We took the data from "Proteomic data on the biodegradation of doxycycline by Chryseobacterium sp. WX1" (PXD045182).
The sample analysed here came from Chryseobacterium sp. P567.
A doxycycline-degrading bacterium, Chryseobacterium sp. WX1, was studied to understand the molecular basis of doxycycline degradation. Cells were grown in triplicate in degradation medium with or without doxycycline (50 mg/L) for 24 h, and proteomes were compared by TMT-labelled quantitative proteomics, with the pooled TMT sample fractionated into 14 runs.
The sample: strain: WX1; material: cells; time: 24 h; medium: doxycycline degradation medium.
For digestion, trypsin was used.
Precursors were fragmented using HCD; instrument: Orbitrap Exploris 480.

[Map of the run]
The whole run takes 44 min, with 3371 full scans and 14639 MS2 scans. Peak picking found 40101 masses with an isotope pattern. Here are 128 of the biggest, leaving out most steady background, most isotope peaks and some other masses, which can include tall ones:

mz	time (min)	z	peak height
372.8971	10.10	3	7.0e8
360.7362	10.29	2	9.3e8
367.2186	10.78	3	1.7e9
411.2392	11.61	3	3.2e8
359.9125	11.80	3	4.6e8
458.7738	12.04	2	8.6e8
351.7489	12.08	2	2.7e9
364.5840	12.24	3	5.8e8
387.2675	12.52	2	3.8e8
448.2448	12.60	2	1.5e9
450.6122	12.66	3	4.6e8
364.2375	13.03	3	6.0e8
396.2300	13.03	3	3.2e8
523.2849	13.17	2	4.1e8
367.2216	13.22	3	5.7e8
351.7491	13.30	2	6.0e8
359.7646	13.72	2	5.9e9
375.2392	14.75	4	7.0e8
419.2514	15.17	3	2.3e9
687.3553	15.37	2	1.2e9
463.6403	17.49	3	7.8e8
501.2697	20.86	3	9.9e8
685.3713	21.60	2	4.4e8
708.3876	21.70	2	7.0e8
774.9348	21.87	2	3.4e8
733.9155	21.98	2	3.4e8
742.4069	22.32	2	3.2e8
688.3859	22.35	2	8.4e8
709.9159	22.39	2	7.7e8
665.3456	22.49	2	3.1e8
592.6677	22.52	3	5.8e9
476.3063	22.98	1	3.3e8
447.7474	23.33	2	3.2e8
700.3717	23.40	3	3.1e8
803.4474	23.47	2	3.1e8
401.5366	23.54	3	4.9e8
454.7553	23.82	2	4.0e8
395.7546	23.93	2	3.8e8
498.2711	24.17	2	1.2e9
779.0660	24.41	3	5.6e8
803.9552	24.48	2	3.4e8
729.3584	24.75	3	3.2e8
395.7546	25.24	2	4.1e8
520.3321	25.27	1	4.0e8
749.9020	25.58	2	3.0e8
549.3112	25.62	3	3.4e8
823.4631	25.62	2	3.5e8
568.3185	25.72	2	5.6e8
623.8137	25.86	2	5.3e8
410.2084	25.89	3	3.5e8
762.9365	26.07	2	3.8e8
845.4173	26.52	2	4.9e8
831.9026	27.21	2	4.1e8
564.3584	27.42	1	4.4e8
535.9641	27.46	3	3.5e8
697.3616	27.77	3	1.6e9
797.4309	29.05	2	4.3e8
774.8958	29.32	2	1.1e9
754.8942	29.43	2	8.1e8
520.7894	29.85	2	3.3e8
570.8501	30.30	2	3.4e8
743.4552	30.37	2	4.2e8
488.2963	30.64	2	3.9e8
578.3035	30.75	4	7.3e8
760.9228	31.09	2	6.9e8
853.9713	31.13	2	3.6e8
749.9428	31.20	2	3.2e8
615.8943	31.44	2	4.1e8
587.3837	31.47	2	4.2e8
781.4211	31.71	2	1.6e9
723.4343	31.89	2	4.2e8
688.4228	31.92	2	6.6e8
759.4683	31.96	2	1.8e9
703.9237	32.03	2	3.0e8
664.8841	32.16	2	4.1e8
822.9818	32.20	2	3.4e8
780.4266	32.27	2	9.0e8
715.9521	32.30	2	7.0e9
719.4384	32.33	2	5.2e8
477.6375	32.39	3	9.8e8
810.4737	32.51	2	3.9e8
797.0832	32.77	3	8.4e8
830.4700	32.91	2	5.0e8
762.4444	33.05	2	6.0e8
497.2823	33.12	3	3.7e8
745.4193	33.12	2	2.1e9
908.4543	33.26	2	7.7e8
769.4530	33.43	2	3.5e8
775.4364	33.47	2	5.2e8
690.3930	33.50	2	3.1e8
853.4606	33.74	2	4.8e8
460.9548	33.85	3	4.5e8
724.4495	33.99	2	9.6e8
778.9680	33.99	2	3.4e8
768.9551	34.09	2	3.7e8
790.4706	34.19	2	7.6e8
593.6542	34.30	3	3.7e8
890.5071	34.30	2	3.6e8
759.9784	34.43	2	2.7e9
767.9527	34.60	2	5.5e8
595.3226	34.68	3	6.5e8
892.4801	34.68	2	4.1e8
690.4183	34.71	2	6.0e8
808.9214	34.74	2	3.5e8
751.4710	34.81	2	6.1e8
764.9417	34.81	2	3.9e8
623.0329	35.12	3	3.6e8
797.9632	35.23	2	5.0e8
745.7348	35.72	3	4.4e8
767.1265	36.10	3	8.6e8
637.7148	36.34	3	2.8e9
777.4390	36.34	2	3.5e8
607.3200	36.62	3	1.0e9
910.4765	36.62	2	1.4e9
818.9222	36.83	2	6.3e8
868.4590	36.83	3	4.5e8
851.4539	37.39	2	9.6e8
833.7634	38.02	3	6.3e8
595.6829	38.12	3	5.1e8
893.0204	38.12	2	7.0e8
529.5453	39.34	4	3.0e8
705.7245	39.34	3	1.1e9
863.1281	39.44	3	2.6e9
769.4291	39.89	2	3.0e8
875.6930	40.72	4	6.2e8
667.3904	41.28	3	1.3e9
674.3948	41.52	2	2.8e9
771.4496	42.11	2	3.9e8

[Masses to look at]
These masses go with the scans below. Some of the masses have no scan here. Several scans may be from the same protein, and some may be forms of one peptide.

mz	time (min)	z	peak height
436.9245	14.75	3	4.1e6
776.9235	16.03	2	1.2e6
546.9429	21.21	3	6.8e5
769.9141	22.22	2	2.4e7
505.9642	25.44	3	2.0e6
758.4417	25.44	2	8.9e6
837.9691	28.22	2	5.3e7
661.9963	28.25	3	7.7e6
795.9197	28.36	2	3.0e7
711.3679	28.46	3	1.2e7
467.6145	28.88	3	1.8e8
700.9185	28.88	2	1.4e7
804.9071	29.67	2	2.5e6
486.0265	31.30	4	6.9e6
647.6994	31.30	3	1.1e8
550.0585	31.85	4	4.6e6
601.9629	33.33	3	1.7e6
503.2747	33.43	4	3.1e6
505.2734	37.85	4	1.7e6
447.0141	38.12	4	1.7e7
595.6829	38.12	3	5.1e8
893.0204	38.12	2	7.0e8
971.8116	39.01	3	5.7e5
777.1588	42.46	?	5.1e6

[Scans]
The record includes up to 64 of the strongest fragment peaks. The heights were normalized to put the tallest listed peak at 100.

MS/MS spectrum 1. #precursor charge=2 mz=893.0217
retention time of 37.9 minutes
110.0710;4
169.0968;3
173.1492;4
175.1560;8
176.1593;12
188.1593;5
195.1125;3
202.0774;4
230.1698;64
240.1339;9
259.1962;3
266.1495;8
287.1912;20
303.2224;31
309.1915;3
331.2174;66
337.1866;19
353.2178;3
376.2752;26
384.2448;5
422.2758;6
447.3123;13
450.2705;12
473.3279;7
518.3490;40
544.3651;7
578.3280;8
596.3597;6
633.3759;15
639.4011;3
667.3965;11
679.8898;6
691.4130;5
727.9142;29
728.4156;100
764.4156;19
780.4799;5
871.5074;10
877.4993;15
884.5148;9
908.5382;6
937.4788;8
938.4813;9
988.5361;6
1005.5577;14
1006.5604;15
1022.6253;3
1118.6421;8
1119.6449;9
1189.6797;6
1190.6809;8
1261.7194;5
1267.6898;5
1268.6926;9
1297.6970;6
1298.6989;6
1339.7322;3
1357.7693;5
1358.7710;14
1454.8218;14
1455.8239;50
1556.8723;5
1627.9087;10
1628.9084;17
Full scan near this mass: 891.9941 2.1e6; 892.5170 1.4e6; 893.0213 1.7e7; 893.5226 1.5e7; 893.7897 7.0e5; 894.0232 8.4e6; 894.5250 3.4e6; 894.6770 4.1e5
Identified fragments:
* 331.2174 = b1
* 230.1698 = cleaved tag
* 518.3490 = y3
* 303.2224 = a1
* 727.9142 = y12²⁺
* 376.2752 = y1
* 764.4156 = y5
* 337.1866 = int PPAA
* 1006.5604 = y7+i
* 633.3759 = y4
* 877.4993 = y6
* 1454.8218 = y12
* 1005.5577 = y7
* 447.3123 = y2
* 450.2705 = int PPAAI
* 667.3965 = b5
* 1119.6449 = y8+i
* 240.1339 = int PAA
* 266.1495 = int PPA
* 578.3280 = int PPAAIQ
* 1190.6809 = y9+i
* 1118.6421 = y8
* 596.3597 = b4
* 908.5382 = b7
* 988.5361 = y7-NH3
* 1189.6797 = y9
* 1357.7693 = y11
* 780.4799 = b6
* 1267.6898 = b10
* 195.1125 = int PP
* 353.2178 = int PAAI
* 169.0968 = int PA
* 639.4011 = a5
What it could be: {"(+229.16)-TPPAAIQLMDAAK(+229.16)": 0.99}
From: Large ribosomal subunit protein uL11 (rplK, A0A411DI42, Chryseobacterium indologenes)

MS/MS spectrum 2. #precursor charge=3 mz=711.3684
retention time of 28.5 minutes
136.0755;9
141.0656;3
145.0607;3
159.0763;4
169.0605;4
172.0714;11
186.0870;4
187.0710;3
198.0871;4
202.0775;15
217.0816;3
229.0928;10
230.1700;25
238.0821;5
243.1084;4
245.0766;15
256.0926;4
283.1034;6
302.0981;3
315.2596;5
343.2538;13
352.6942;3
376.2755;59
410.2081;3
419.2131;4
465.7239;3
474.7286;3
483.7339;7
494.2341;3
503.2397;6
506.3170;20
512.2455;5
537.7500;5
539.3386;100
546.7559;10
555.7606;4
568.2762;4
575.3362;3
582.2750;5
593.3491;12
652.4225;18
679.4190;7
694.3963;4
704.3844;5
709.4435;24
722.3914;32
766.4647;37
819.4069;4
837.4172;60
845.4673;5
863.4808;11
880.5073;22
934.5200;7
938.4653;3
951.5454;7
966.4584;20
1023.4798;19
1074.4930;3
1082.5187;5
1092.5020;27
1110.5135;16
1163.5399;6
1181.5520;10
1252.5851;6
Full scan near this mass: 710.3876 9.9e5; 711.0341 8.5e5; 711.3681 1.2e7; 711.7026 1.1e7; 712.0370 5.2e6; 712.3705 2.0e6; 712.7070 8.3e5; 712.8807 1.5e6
Identified fragments:
* 539.3386 = y2
* 837.4172 = b5
* 376.2755 = y1
* 766.4647 = y5
* 722.3914 = b4
* 1092.5020 = b8-H2O
* 230.1700 = cleaved tag
* 709.4435 = y4
* 880.5073 = y6
* 966.4584 = b6
* 506.3170 = b2
* 1023.4798 = b7
* 652.4225 = y3
* 1110.5135 = b8
* 245.0766 = int ED
* 343.2538 = b1
* 593.3491 = b3
* 172.0714 = int NG
* 863.4808 = y6-NH3
* 1181.5520 = b9
* 229.0928 = int NGG
* 136.0755 = Y immonium
* 934.5200 = y7-NH3
* 951.5454 = y7
* 1252.5851 = b10
* 1163.5399 = b9-H2O
* 1082.5187 = a8
* 315.2596 = a1
* 704.3844 = b4-H2O
* 159.0763 = int SA
* 819.4069 = b5-H2O
* 186.0870 = int AN
* 169.0605 = int EG-H2O
* 243.1084 = int ANG
* 694.3963 = a4
* 938.4653 = a6
* 187.0710 = int EG
* 217.0816 = int SE
* 302.0981 = int DEG
* 141.0656 = int SA-H2O
* 145.0607 = int GS
* 575.3362 = b3-H2O
What it could be: {"(+229.16)-IYSEDEGSAANGGLYK(+229.16)": 0.99}
From: Peptidylprolyl isomerase (EU348_16520, A0A411DQT4, Chryseobacterium indologenes)

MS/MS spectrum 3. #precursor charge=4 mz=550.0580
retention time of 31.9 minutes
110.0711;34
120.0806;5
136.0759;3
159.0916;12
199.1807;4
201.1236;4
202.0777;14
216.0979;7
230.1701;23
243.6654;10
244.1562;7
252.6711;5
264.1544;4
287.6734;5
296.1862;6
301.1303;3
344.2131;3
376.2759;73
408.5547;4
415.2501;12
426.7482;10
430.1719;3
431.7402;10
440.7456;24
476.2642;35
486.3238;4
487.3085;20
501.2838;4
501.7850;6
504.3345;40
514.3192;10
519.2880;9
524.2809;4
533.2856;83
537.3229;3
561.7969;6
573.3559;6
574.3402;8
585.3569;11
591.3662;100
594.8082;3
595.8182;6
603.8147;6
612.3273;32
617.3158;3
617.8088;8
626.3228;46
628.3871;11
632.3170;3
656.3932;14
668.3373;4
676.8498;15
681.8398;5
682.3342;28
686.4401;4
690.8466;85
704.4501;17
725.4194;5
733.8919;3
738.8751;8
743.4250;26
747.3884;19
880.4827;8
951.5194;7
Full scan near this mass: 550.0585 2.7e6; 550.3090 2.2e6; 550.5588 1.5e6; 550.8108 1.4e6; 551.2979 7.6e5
Identified fragments:
* 591.3662 = y3
* 690.8466 = b11²⁺
* 533.2856 = b9²⁺
* 376.2759 = y1
* 626.3228 = b10²⁺
* 504.3345 = y2
* 476.2642 = b8²⁺
* 110.0711 = H immonium
* 682.3342 = b11-NH3²⁺
* 743.4250 = b6
* 440.7456 = b7²⁺
* 230.1701 = cleaved tag
* 487.3085 = y2-NH3
* 747.3884 = b12²⁺
* 704.4501 = y4
* 656.3932 = b5
* 415.2501 = b2
* 159.0916 = W immonium
* 585.3569 = b4
* 431.7402 = b7-H2O²⁺
* 514.3192 = b3
* 738.8751 = b12-NH3²⁺
* 880.4827 = b7
* 574.3402 = y3-NH3
* 617.8088 = b10-NH3²⁺
* 951.5194 = b8
* 216.0979 = int SQ
* 244.1562 = y2-NH3²⁺
* 573.3559 = y3-H2O
* 296.1862 = y3²⁺
* 287.6734 = y3-NH3²⁺
* 252.6711 = y2²⁺
* 725.4194 = b6-H2O
* 681.8398 = b11-H2O²⁺
* 201.1236 = int LS
* 686.4401 = y4-H2O
* 486.3238 = a3
* 524.2809 = b9-H2O²⁺
* 430.1719 = int NWE
* 344.2131 = b1
* 617.3158 = b10-H2O²⁺
* 301.1303 = int NW
What it could be: {"(+229.16)-NAVAASHANWELLSQK(+229.16)": 0.99}
From: Aminopeptidase P family protein (EU348_03315, A0A411DIP1, Chryseobacterium indologenes)

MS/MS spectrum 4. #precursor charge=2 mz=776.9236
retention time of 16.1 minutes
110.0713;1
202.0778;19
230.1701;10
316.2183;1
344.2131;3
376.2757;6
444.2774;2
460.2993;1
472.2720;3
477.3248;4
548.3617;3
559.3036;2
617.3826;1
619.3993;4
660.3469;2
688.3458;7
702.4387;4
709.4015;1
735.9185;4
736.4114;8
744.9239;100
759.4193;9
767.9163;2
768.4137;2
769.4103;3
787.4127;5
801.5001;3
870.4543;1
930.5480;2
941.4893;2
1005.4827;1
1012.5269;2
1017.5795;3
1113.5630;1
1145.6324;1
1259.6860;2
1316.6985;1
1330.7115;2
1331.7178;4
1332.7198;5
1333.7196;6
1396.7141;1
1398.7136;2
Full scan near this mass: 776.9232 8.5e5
Identified fragments:
* 744.9239 = precursor-CH4SO²⁺
* 230.1701 = cleaved tag
* 759.4193 = a5
* 688.3458 = b4
* 376.2757 = y1
* 787.4127 = b5
* 702.4387 = y5-CH4SO
* 619.3993 = y4
* 477.3248 = y2
* 344.2131 = b1
* 769.4103 = b5-H2O
* 548.3617 = y3
* 801.5001 = y6-CH4SO
* 472.2720 = b2
* 1017.5795 = y8-CH4SO
* 1012.5269 = b8-CH4SO
* 660.3469 = a4
* 768.4137 = precursor-NH3²⁺
* 559.3036 = b3
* 941.4893 = b7-CH4SO
* 444.2774 = a2
* 930.5480 = y7-CH4SO
* 767.9163 = precursor-H2O²⁺
* 1145.6324 = y9-CH4SO
* 870.4543 = b6-CH4SO
* 1005.4827 = b7
* 316.2183 = a1
* 460.2993 = y2-NH3
What it could be: {"(+229.16)-NQSEVM(+15.99)AATK(+229.16)": 0.99}
From: Probable malate:quinone oxidoreductase (mqo, A0A411DPT8, Chryseobacterium indologenes)

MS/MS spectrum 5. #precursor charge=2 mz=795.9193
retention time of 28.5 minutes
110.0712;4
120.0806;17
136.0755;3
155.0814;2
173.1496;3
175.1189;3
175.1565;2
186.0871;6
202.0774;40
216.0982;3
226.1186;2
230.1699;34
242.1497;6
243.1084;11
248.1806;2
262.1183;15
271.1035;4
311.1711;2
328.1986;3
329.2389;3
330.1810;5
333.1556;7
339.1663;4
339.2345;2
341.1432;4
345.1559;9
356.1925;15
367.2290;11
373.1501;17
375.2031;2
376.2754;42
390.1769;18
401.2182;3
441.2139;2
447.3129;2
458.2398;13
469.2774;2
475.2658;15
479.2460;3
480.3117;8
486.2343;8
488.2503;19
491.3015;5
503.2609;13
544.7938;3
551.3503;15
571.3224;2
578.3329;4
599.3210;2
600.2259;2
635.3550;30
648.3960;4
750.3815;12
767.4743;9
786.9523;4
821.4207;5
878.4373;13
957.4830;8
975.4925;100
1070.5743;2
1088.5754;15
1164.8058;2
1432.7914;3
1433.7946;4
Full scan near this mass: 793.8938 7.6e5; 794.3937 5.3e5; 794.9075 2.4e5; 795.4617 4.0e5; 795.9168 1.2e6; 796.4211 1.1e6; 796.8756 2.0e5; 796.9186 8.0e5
Identified fragments:
* 975.4925 = y8
* 376.2754 = y1
* 230.1699 = cleaved tag
* 635.3550 = y4
* 488.2503 = y8²⁺
* 390.1769 = b4
* 373.1501 = b4-NH3
* 120.0806 = F immonium
* 475.2658 = a5
* 356.1925 = int NAGI
* 1088.5754 = y9
* 262.1183 = b2
* 503.2609 = b5
* 878.4373 = y7
* 750.3815 = y5
* 243.1084 = int NAG
* 486.2343 = b5-NH3
* 957.4830 = y8-H2O
* 333.1556 = b3
* 186.0871 = int NA
* 242.1497 = int AGI
* 491.3015 = y2
* 821.4207 = y6
* 341.1432 = int PGAD
* 578.3329 = y3
* 479.2460 = y8-H2O²⁺
* 544.7938 = y9²⁺
* 226.1186 = int PGA
* 599.3210 = b6-NH3
* 155.0814 = int PG
* 1070.5743 = y9-H2O
What it could be: {"FNAGIIPGADGSDK(+229.16)": 0.99}
From: Peptidylprolyl isomerase (EU348_16520, A0A411DQT4, Chryseobacterium indologenes)

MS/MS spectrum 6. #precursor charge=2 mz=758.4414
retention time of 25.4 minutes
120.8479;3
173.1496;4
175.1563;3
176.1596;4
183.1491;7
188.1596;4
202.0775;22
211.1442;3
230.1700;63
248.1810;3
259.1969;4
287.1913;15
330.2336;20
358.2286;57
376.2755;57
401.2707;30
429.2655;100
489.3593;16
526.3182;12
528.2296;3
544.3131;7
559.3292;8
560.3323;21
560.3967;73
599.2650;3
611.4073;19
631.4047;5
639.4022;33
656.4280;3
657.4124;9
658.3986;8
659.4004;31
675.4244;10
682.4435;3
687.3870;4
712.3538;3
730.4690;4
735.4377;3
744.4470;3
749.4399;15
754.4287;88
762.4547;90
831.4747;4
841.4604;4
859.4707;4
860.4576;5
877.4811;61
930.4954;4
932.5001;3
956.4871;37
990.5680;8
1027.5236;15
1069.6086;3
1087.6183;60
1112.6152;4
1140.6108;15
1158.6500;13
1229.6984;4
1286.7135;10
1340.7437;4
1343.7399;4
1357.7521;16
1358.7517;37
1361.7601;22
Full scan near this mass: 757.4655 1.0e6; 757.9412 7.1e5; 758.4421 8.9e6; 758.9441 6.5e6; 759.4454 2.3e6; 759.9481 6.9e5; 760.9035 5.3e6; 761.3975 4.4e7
Identified fragments:
* 429.2655 = b3
* 762.4547 = y5
* 754.4287 = b6
* 560.3967 = y3
* 230.1700 = cleaved tag
* 877.4811 = y6
* 1087.6183 = y8
* 376.2755 = y1
* 358.2286 = b2
* 956.4871 = b8
* 639.4022 = b5
* 401.2707 = a3
* 330.2336 = a2
* 611.4073 = a5
* 489.3593 = y2
* 287.1913 = b1
* 1027.5236 = b9
* 749.4399 = precursor-H2O²⁺
* 1140.6108 = b10
* 1158.6500 = y9
* 526.3182 = b4
* 675.4244 = y4
* 657.4124 = y4-H2O
* 658.3986 = y4-NH3
* 990.5680 = y7
* 183.1491 = int PI-CO
* 544.3131 = y8²⁺
* 860.4576 = y6-NH3
* 841.4604 = b7
* 1112.6152 = a10
* 1229.6984 = y10
* 259.1969 = a1
* 859.4707 = y6-H2O
* 1069.6086 = y8-H2O
* 528.2296 = int PIN(+0.98)SD
* 599.2650 = int PIN(+0.98)SDA
* 744.4470 = y5-H2O
* 211.1442 = int PI
What it could be: {"(+229.16)-GAAPIN(+0.98)SDAIK(+229.16)": 0.99}
From: 23S rRNA (Guanosine(2251)-2'-O)-methyltransferase RlmB (rlmB, A0A411DJB4, Chryseobacterium indologenes)

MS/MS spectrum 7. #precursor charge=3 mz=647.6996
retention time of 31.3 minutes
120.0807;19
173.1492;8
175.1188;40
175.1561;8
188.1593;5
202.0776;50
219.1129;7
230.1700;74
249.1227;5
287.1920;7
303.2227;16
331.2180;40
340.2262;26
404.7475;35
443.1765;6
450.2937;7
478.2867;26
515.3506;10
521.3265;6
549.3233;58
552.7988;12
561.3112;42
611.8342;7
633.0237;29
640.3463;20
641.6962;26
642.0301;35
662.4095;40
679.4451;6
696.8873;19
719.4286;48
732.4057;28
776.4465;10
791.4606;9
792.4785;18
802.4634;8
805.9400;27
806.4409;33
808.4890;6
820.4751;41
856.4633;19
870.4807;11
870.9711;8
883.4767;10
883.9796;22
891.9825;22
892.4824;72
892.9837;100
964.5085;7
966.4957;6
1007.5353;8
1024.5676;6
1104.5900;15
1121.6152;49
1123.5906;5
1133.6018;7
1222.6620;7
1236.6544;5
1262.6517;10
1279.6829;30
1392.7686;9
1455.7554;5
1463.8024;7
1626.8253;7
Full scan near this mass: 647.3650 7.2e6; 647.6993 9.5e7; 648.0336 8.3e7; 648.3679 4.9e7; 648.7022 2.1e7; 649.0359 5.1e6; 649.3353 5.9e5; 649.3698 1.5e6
Identified fragments:
* 230.1700 = cleaved tag
* 549.3233 = b3
* 1121.6152 = y7
* 719.4286 = b5
* 561.3112 = y7²⁺
* 820.4751 = b6
* 175.1188 = y1
* 662.4095 = b4
* 331.2180 = b1
* 404.7475 = y4²⁺
* 642.0301 = precursor-NH3³⁺
* 806.4409 = y12²⁺+i
* 1279.6829 = y9
* 732.4057 = y11²⁺
* 805.9400 = y12²⁺
* 641.6962 = precursor-H2O³⁺
* 340.2262 = y3²⁺
* 478.2867 = b2
* 640.3463 = y9²⁺
* 120.0807 = F immonium
* 696.8873 = y10²⁺
* 792.4785 = a6
* 303.2227 = a1
* 1104.5900 = y7-NH3
* 552.7988 = y7-NH3²⁺
* 1262.6517 = b10
* 515.3506 = y2-NH3
* 1392.7686 = y10
* 791.4606 = y4-NH3
* 1007.5353 = y6-NH3
* 802.4634 = b6-H2O
* 1133.6018 = b9
* 1463.8024 = y11
* 450.2937 = a2
* 1222.6620 = y8
* 219.1129 = int FA
* 611.8342 = y8²⁺
* 679.4451 = y3
* 521.3265 = a3
* 443.1765 = int PSEE
* 808.4890 = y4
* 1024.5676 = y6
What it could be: {"(+229.16)-TFALGTPSEEFK(+229.16)R": 0.99}
From: Aminopeptidase P family protein (EU348_03315, A0A411DIP1, Chryseobacterium indologenes)

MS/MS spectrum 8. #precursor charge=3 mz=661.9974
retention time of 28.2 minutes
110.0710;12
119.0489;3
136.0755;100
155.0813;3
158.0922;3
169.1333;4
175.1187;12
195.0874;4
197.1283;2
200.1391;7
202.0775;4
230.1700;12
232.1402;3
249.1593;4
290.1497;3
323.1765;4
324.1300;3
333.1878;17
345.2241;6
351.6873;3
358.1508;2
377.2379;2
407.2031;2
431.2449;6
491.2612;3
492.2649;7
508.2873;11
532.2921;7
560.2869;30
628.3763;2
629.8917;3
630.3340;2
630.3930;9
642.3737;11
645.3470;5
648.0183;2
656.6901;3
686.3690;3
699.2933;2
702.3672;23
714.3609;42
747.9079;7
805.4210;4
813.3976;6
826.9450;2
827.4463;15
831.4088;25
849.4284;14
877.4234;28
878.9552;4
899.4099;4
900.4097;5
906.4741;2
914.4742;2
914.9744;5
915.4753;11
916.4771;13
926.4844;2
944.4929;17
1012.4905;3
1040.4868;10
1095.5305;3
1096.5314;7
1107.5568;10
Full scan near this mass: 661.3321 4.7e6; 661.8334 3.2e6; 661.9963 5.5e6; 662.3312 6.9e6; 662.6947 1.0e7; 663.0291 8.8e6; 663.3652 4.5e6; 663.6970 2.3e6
Identified fragments:
* 136.0755 = Y immonium
* 714.3609 = b5
* 560.2869 = b3
* 877.4234 = b6
* 831.4088 = y7
* 702.3672 = y6
* 944.4929 = y8
* 849.4284 = a6
* 230.1700 = cleaved tag
* 175.1187 = y1
* 110.0710 = H immonium
* 508.2873 = y4
* 1040.4868 = b7
* 1107.5568 = y9
* 532.2921 = a3
* 431.2449 = b2
* 345.2241 = y3
* 813.3976 = y7-H2O
* 645.3470 = y5
* 195.0874 = int GH
* 323.1765 = y5²⁺
* 686.3690 = a5
* 1012.4905 = a7
* 158.0922 = y1-NH3
* 155.0813 = int PG
* 324.1300 = int EGH
* 351.6873 = y6²⁺
* 491.2612 = y4-NH3
* 407.2031 = y7-H2O²⁺
* 358.1508 = int GHY
* 926.4844 = y8-H2O
What it could be: {"(+229.16)-SNEPGYYLEGHYGIR": 0.99}
From: Aminopeptidase P family protein (EU348_03315, A0A411DIP1, Chryseobacterium indologenes)

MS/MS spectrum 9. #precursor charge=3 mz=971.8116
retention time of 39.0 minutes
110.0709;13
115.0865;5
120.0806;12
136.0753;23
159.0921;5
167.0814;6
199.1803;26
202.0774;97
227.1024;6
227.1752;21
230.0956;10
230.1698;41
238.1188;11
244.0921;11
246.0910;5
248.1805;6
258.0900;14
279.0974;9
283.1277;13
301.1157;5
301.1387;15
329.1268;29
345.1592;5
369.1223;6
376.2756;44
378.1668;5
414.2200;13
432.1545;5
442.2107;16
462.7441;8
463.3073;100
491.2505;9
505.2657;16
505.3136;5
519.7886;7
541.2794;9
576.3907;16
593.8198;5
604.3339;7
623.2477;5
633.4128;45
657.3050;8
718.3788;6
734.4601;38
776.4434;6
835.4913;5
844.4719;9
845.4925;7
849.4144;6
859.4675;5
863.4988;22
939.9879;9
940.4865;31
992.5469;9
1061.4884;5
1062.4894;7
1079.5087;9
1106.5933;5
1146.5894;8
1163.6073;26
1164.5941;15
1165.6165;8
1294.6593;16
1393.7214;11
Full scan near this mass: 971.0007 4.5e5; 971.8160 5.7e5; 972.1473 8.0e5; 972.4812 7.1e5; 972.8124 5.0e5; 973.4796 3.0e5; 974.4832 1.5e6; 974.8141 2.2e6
Identified fragments:
* 463.3073 = y2
* 633.4128 = y4
* 376.2756 = y1
* 230.1698 = cleaved tag
* 734.4601 = y5
* 329.1268 = int PC(+57.02)A
* 199.1803 = a2
* 1163.6073 = y9
* 136.0753 = Y immonium
* 863.4988 = y6
* 227.1752 = b2
* 442.2107 = int PC(+57.02)AI
* 1294.6593 = y10
* 576.3907 = y3
* 505.2657 = b4
* 258.0900 = int PC(+57.02)
* 244.0921 = int NE
* 1393.7214 = y11
* 230.0956 = int PC(+57.02)-CO
* 992.5469 = y7
* 1079.5087 = b9
* 541.2794 = int PC(+57.02)AIV
* 279.0974 = int YD
* 491.2505 = int IYDV
* 1146.5894 = y9-NH3
* 604.3339 = b5
* 1062.4894 = b9-NH3
* 845.4925 = y6-H2O
* 227.1024 = int EP
* 849.4144 = b7
* 718.3788 = b6
* 345.1592 = int VNM
* 432.1545 = int MGNE
* 1106.5933 = y8
* 378.1668 = int YDV
* 1061.4884 = b9-H2O
* 246.0910 = int NM
* 301.1157 = int GNE
What it could be: {"LIYDVNMTEPC(+57.02)AIVMGNEETGISK(+229.16)": 0.99}
From: 23S rRNA (Guanosine(2251)-2'-O)-methyltransferase RlmB (rlmB, A0A411DJB4, Chryseobacterium indologenes)

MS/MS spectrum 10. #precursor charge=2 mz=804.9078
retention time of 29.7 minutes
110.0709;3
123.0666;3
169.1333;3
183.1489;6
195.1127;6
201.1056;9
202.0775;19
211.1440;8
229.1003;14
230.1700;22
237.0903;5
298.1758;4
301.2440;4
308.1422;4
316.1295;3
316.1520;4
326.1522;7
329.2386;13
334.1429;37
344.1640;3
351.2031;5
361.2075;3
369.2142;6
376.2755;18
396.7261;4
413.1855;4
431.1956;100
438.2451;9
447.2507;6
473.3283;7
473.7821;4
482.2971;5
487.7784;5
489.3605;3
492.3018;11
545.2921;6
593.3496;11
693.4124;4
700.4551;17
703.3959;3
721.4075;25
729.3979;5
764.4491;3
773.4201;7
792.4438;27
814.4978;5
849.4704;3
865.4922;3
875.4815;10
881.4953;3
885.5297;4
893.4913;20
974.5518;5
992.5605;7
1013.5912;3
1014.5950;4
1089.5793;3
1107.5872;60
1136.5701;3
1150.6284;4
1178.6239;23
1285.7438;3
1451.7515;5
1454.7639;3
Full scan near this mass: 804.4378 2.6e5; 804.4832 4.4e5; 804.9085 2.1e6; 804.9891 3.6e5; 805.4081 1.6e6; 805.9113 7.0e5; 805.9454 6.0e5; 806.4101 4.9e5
Identified fragments:
* 431.1956 = y4
* 1107.5872 = b8
* 334.1429 = y3
* 792.4438 = b5
* 721.4075 = b4
* 1178.6239 = b9
* 230.1700 = cleaved tag
* 893.4913 = b6
* 229.1003 = int PM
* 329.2386 = b1
* 492.3018 = b2
* 593.3496 = b3
* 875.4815 = b6-H2O
* 201.1056 = int PM-CO
* 326.1522 = int PPM
* 992.5605 = b7
* 195.1127 = int PP
* 237.0903 = y2
* 974.5518 = b7-H2O
* 413.1855 = y4-H2O
* 301.2440 = a1
* 693.4124 = a4
* 316.1520 = int TVD
* 1150.6284 = a9
* 764.4491 = a5
* 316.1295 = y3-H2O
* 703.3959 = b4-H2O
* 1089.5793 = b8-H2O
* 865.4922 = a6
What it could be: {"(+229.16)-VYTQATVDAPPMS": 0.99}
From: Probable malate:quinone oxidoreductase (mqo, A0A411DPT8, Chryseobacterium indologenes)

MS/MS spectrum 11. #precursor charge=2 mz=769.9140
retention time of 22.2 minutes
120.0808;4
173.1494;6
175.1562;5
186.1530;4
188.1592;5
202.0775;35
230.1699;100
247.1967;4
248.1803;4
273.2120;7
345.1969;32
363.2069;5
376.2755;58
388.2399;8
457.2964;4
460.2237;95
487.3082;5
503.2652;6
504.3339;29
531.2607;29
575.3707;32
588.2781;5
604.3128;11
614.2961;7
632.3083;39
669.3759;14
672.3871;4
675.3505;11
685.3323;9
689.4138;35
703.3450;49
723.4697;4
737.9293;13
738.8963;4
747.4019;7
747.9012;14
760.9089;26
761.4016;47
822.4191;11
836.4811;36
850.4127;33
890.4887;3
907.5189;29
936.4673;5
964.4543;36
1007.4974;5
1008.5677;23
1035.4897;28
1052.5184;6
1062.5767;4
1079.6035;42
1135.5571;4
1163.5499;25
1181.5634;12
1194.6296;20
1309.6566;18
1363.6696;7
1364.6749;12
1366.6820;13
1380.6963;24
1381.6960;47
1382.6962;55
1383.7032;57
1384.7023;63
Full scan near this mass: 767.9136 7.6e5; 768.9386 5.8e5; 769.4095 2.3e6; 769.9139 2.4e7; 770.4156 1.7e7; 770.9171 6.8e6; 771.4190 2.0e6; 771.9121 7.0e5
Identified fragments:
* 230.1699 = cleaved tag
* 460.2237 = b2
* 376.2755 = y1
* 703.3450 = b5
* 761.4016 = precursor-NH3²⁺
* 1079.6035 = y8
* 632.3083 = b4
* 964.4543 = b7
* 836.4811 = y5
* 689.4138 = y4
* 850.4127 = b6
* 575.3707 = y3
* 345.1969 = b1
* 504.3339 = y2
* 907.5189 = y6
* 531.2607 = b3
* 1035.4897 = b8
* 760.9089 = precursor-H2O²⁺
* 1163.5499 = b9
* 1008.5677 = y7
* 1194.6296 = y9
* 822.4191 = a6
* 604.3128 = a4
* 675.3505 = a5
* 685.3323 = b5-H2O
* 614.2961 = b4-H2O
* 503.2652 = a3
* 487.3082 = y2-NH3
* 936.4673 = a7
* 1007.4974 = a8
* 672.3871 = y4-NH3
* 1135.5571 = a9
* 120.0808 = F immonium
* 1062.5767 = y8-NH3
* 890.4887 = y6-NH3
What it could be: {"(+229.16)-DDATAFNAQK(+229.16)": 0.99}
From: Phosphoribosylaminoimidazole-succinocarboxamide synthase (purC, A0A5R9PVF7, Chryseobacterium indologenes)

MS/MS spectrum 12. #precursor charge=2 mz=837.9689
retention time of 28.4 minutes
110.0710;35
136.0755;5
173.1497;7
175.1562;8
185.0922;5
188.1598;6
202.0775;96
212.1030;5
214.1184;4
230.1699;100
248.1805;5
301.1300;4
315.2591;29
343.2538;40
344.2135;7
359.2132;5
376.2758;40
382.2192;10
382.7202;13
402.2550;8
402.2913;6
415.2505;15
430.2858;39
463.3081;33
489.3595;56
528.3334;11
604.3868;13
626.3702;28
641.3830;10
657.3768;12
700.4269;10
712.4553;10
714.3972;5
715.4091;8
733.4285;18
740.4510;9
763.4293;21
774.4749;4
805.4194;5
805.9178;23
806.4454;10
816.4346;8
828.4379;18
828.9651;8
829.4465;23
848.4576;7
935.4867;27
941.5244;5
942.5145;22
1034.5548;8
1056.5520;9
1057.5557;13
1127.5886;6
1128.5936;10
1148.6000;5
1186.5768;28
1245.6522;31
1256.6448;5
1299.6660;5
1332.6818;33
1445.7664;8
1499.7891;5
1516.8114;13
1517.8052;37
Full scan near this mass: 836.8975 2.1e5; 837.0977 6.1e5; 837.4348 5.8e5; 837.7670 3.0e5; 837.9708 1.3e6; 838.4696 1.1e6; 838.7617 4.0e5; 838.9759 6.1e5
Identified fragments:
* 230.1699 = cleaved tag
* 489.3595 = y2
* 376.2758 = y1
* 343.2538 = b1
* 430.2858 = b2
* 1332.6818 = y10
* 1245.6522 = y9
* 315.2591 = a1
* 1186.5768 = b9
* 935.4867 = y6
* 942.5145 = b7
* 733.4285 = y4
* 604.3868 = y3
* 641.3830 = b4
* 712.4553 = a5
* 740.4510 = b5
* 828.9651 = precursor-H2O²⁺
* 1034.5548 = y7
* 848.4576 = y5
* 402.2913 = a2
* 1299.6660 = b10
* 1148.6000 = y8
* 212.1030 = int PN
* 185.0922 = int SP
* 214.1184 = int NV
What it could be: {"(+229.16)-ISPNVSDEDLK(+229.16)": 0.99}
From: DUF177 domain-containing protein (EU348_01780, A0A411DI49, Chryseobacterium indologenes)

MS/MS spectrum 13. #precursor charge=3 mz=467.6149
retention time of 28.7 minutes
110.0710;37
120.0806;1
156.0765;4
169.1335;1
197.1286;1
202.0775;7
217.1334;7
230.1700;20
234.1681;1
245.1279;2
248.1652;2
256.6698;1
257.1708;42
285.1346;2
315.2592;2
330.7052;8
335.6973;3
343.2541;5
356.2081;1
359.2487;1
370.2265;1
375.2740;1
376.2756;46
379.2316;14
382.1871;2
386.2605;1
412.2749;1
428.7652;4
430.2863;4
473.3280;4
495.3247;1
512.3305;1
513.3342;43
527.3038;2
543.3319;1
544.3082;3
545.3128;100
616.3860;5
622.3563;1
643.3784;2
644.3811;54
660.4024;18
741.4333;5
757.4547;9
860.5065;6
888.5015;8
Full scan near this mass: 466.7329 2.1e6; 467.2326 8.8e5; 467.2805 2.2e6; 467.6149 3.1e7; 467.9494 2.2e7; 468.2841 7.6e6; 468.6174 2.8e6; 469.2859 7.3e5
Identified fragments:
* 545.3128 = b3
* 644.3811 = b4
* 376.2756 = y1
* 513.3342 = y2
* 257.1708 = y2²⁺
* 110.0710 = H immonium
* 230.1700 = cleaved tag
* 660.4024 = y3
* 379.2316 = y4²⁺
* 757.4547 = y4
* 330.7052 = y3²⁺
* 888.5015 = b6
* 217.1334 = int PF-CO
* 860.5065 = a6
* 616.3860 = a4
* 343.2541 = b1
* 741.4333 = b5
* 428.7652 = y5²⁺
* 430.2863 = b2
* 315.2592 = a1
* 285.1346 = int FH
* 527.3038 = b3-H2O
* 245.1279 = int PF
* 382.1871 = int PFH
* 643.3784 = y3-NH3
* 495.3247 = y2-H2O
* 120.0806 = F immonium
* 412.2749 = b2-H2O
* 197.1286 = int VP
* 169.1335 = int VP-CO
* 359.2487 = y1-NH3
What it could be: {"(+229.16)-ISDVPFHK(+229.16)": 0.99}
From: 23S rRNA (Guanosine(2251)-2'-O)-methyltransferase RlmB (rlmB, A0A411DJB4, Chryseobacterium indologenes)

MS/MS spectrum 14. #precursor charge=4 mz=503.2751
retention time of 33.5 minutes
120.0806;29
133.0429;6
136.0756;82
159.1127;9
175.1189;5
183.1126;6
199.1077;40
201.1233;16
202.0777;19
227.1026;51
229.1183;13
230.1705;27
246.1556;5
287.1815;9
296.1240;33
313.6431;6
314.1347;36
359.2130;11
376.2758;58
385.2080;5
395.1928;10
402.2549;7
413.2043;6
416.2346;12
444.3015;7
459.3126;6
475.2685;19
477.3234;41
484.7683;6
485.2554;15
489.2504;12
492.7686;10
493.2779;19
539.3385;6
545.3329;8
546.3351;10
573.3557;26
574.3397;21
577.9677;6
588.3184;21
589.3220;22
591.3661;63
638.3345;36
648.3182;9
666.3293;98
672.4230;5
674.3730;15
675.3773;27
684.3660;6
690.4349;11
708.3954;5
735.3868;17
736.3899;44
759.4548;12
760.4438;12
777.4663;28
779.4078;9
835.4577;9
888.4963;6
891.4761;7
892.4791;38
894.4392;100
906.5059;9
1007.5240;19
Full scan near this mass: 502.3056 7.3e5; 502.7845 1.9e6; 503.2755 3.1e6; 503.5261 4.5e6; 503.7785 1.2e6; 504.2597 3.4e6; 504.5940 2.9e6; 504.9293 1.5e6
Identified fragments:
* 894.4392 = b6
* 666.3293 = b4
* 136.0756 = Y immonium
* 591.3661 = y3
* 376.2758 = y1
* 227.1026 = int PE
* 477.3234 = y2
* 199.1077 = int PE-CO
* 638.3345 = a4
* 314.1347 = int PES
* 296.1240 = int PES-H2O
* 777.4663 = y5
* 230.1705 = cleaved tag
* 573.3557 = y3-H2O
* 574.3397 = y3-NH3
* 1007.5240 = b7
* 493.2779 = y7-H2O²⁺
* 475.2685 = a3
* 201.1233 = int LD-CO
* 485.2554 = b3-H2O
* 229.1183 = int LD
* 759.4548 = y5-H2O
* 760.4438 = y5-NH3
* 416.2346 = b2
* 690.4349 = y4
* 359.2130 = b1
* 287.1815 = y3-H2O²⁺
* 906.5059 = y6
* 648.3182 = b4-H2O
* 779.4078 = b5
* 888.4963 = y6-H2O
* 413.2043 = int PESV
* 459.3126 = y2-H2O
* 672.4230 = y4-H2O
What it could be: {"(+229.16)-EGSYLDLPESVNTK(+229.16)": 0.99}
From: Probable malate:quinone oxidoreductase (mqo, A0A411DPT8, Chryseobacterium indologenes)

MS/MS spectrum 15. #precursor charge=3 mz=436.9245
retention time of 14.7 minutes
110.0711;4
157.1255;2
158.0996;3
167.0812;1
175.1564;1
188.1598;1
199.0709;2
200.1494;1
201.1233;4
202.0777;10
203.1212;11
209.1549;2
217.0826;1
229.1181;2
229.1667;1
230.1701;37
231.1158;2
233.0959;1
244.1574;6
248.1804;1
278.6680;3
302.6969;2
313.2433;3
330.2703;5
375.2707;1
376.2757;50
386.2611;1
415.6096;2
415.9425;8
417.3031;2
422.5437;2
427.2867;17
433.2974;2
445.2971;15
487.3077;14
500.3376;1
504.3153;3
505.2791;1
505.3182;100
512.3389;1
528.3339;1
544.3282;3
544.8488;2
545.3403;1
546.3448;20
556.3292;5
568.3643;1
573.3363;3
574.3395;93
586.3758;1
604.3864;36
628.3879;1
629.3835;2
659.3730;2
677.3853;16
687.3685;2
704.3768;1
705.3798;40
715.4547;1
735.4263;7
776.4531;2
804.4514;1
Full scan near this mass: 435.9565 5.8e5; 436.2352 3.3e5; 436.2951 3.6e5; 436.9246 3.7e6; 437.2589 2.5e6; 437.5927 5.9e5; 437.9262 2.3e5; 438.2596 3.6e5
Identified fragments:
* 505.3182 = y2
* 574.3395 = b3
* 376.2757 = y1
* 705.3798 = b4
* 230.1701 = cleaved tag
* 604.3864 = y3
* 546.3448 = a3
* 427.2867 = b2-H2O
* 677.3853 = a4
* 445.2971 = b2
* 487.3077 = y2-H2O
* 203.1212 = int MV-CO
* 735.4263 = y4
* 244.1574 = y2-H2O²⁺
* 556.3292 = b3-H2O
* 330.2703 = a1
* 201.1233 = int VE-CO
* 278.6680 = b3-H2O²⁺
* 229.1181 = int VE
* 231.1158 = int MV
* 199.0709 = int SE-H2O
* 302.6969 = y3²⁺
* 687.3685 = b4-H2O
* 776.4531 = a5
* 417.3031 = a2
* 217.0826 = int SE
* 586.3758 = y3-H2O
* 804.4514 = b5
What it could be: {"K(+229.16)SEMVEK(+229.16)": 0.80}
From: Peptidylprolyl isomerase (EU348_16520, A0A411DQT4, Chryseobacterium indologenes), if the peptide is right

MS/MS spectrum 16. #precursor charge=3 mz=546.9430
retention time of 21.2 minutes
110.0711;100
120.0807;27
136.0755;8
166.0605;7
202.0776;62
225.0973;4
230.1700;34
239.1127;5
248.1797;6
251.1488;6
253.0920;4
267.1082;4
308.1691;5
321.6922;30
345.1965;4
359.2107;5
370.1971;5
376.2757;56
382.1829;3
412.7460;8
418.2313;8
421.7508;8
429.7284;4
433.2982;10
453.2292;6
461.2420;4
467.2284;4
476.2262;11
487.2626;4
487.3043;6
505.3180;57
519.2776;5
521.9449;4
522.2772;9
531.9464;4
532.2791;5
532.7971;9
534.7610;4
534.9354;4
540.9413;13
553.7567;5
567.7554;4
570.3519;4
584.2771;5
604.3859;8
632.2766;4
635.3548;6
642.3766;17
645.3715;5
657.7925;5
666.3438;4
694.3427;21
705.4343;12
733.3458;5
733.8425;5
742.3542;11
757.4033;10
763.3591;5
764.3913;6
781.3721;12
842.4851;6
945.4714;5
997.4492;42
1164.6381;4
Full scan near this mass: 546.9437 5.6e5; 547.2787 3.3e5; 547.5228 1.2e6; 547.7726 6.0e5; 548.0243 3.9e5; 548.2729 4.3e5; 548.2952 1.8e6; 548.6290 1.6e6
Identified fragments:
* 110.0711 = H immonium
* 505.3180 = y2
* 376.2757 = y1
* 997.4492 = b7
* 230.1700 = cleaved tag
* 321.6922 = y3²⁺
* 120.0807 = F immonium
* 694.3427 = b4
* 642.3766 = y3
* 540.9413 = precursor-H2O³⁺
* 781.3721 = b5
* 757.4033 = y4
* 418.2313 = b2
* 487.3043 = y2-H2O
* 519.2776 = a3
* 370.1971 = y4-H2O²⁺
* 763.3591 = b5-H2O
* 239.1127 = int HE-CO
* 253.0920 = int DH
* 632.2766 = b9²⁺
* 225.0973 = int DH-CO
* 429.7284 = y5²⁺
* 666.3438 = a4
* 567.7554 = b8²⁺
* 267.1082 = int HE
What it could be: {"(+229.16)-GMEFSTDHEK(+229.16)": 0.99}
From: Probable malate:quinone oxidoreductase (mqo, A0A411DPT8, Chryseobacterium indologenes)

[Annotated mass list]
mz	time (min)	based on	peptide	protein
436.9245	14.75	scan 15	K(+229.16)SEMVEK(+229.16) (uncertain)	Peptidylprolyl isomerase (A0A411DQT4), if the peptide is right
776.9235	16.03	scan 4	(+229.16)-NQSEVM(+15.99)AATK(+229.16)	mqo
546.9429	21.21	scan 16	(+229.16)-GMEFSTDHEK(+229.16)	mqo
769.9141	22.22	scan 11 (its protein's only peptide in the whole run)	(+229.16)-DDATAFNAQK(+229.16)	purC (rests on one peptide)
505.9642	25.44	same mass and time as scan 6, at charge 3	(+229.16)-GAAPIN(+0.98)SDAIK(+229.16)	rlmB
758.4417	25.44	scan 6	(+229.16)-GAAPIN(+0.98)SDAIK(+229.16)	rlmB
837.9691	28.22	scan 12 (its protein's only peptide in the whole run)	(+229.16)-ISPNVSDEDLK(+229.16)	DUF177 domain-containing protein (A0A411DI49) (rests on one peptide)
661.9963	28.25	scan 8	(+229.16)-SNEPGYYLEGHYGIR	Aminopeptidase P family protein (A0A411DIP1)
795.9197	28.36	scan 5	FNAGIIPGADGSDK(+229.16)	Peptidylprolyl isomerase (A0A411DQT4)
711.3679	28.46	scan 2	(+229.16)-IYSEDEGSAANGGLYK(+229.16)	Peptidylprolyl isomerase (A0A411DQT4)
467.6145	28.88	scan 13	(+229.16)-ISDVPFHK(+229.16)	rlmB
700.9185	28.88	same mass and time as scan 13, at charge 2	(+229.16)-ISDVPFHK(+229.16)	rlmB
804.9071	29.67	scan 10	(+229.16)-VYTQATVDAPPMS	mqo
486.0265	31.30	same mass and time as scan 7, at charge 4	(+229.16)-TFALGTPSEEFK(+229.16)R	Aminopeptidase P family protein (A0A411DIP1)
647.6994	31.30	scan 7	(+229.16)-TFALGTPSEEFK(+229.16)R	Aminopeptidase P family protein (A0A411DIP1)
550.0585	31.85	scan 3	(+229.16)-NAVAASHANWELLSQK(+229.16)	Aminopeptidase P family protein (A0A411DIP1)
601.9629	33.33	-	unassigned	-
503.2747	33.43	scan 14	(+229.16)-EGSYLDLPESVNTK(+229.16)	mqo
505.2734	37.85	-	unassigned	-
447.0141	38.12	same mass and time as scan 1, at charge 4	(+229.16)-TPPAAIQLMDAAK(+229.16)	rplK
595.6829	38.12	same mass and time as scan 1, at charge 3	(+229.16)-TPPAAIQLMDAAK(+229.16)	rplK
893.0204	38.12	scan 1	(+229.16)-TPPAAIQLMDAAK(+229.16)	rplK
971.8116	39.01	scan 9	LIYDVNMTEPC(+57.02)AIVMGNEETGISK(+229.16)	rlmB
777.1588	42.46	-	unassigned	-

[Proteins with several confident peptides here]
- Scans 2 and 5: 2 peptides of Peptidylprolyl isomerase (EU348_16520, A0A411DQT4, Chryseobacterium indologenes). These scans cover residues 222-237 and 335-348 of its 455 residues. Scan 15 may belong here too.
- Scans 3, 7 and 8: 3 peptides of Aminopeptidase P family protein (EU348_03315, A0A411DIP1, Chryseobacterium indologenes). These scans cover residues 113-128, 408-420 and 498-512 of its 589 residues.
- Scans 4, 10, 14 and 16: 4 peptides of Probable malate:quinone oxidoreductase (mqo, A0A411DPT8, Chryseobacterium indologenes). These scans cover residues 150-159, 172-181, 294-306 and 336-349 of its 501 residues.
- Scans 6, 9 and 13: 3 peptides of 23S rRNA (Guanosine(2251)-2'-O)-methyltransferase RlmB (rlmB, A0A411DJB4, Chryseobacterium indologenes). These scans cover residues 73-80, 130-140 and 181-204 of its 249 residues.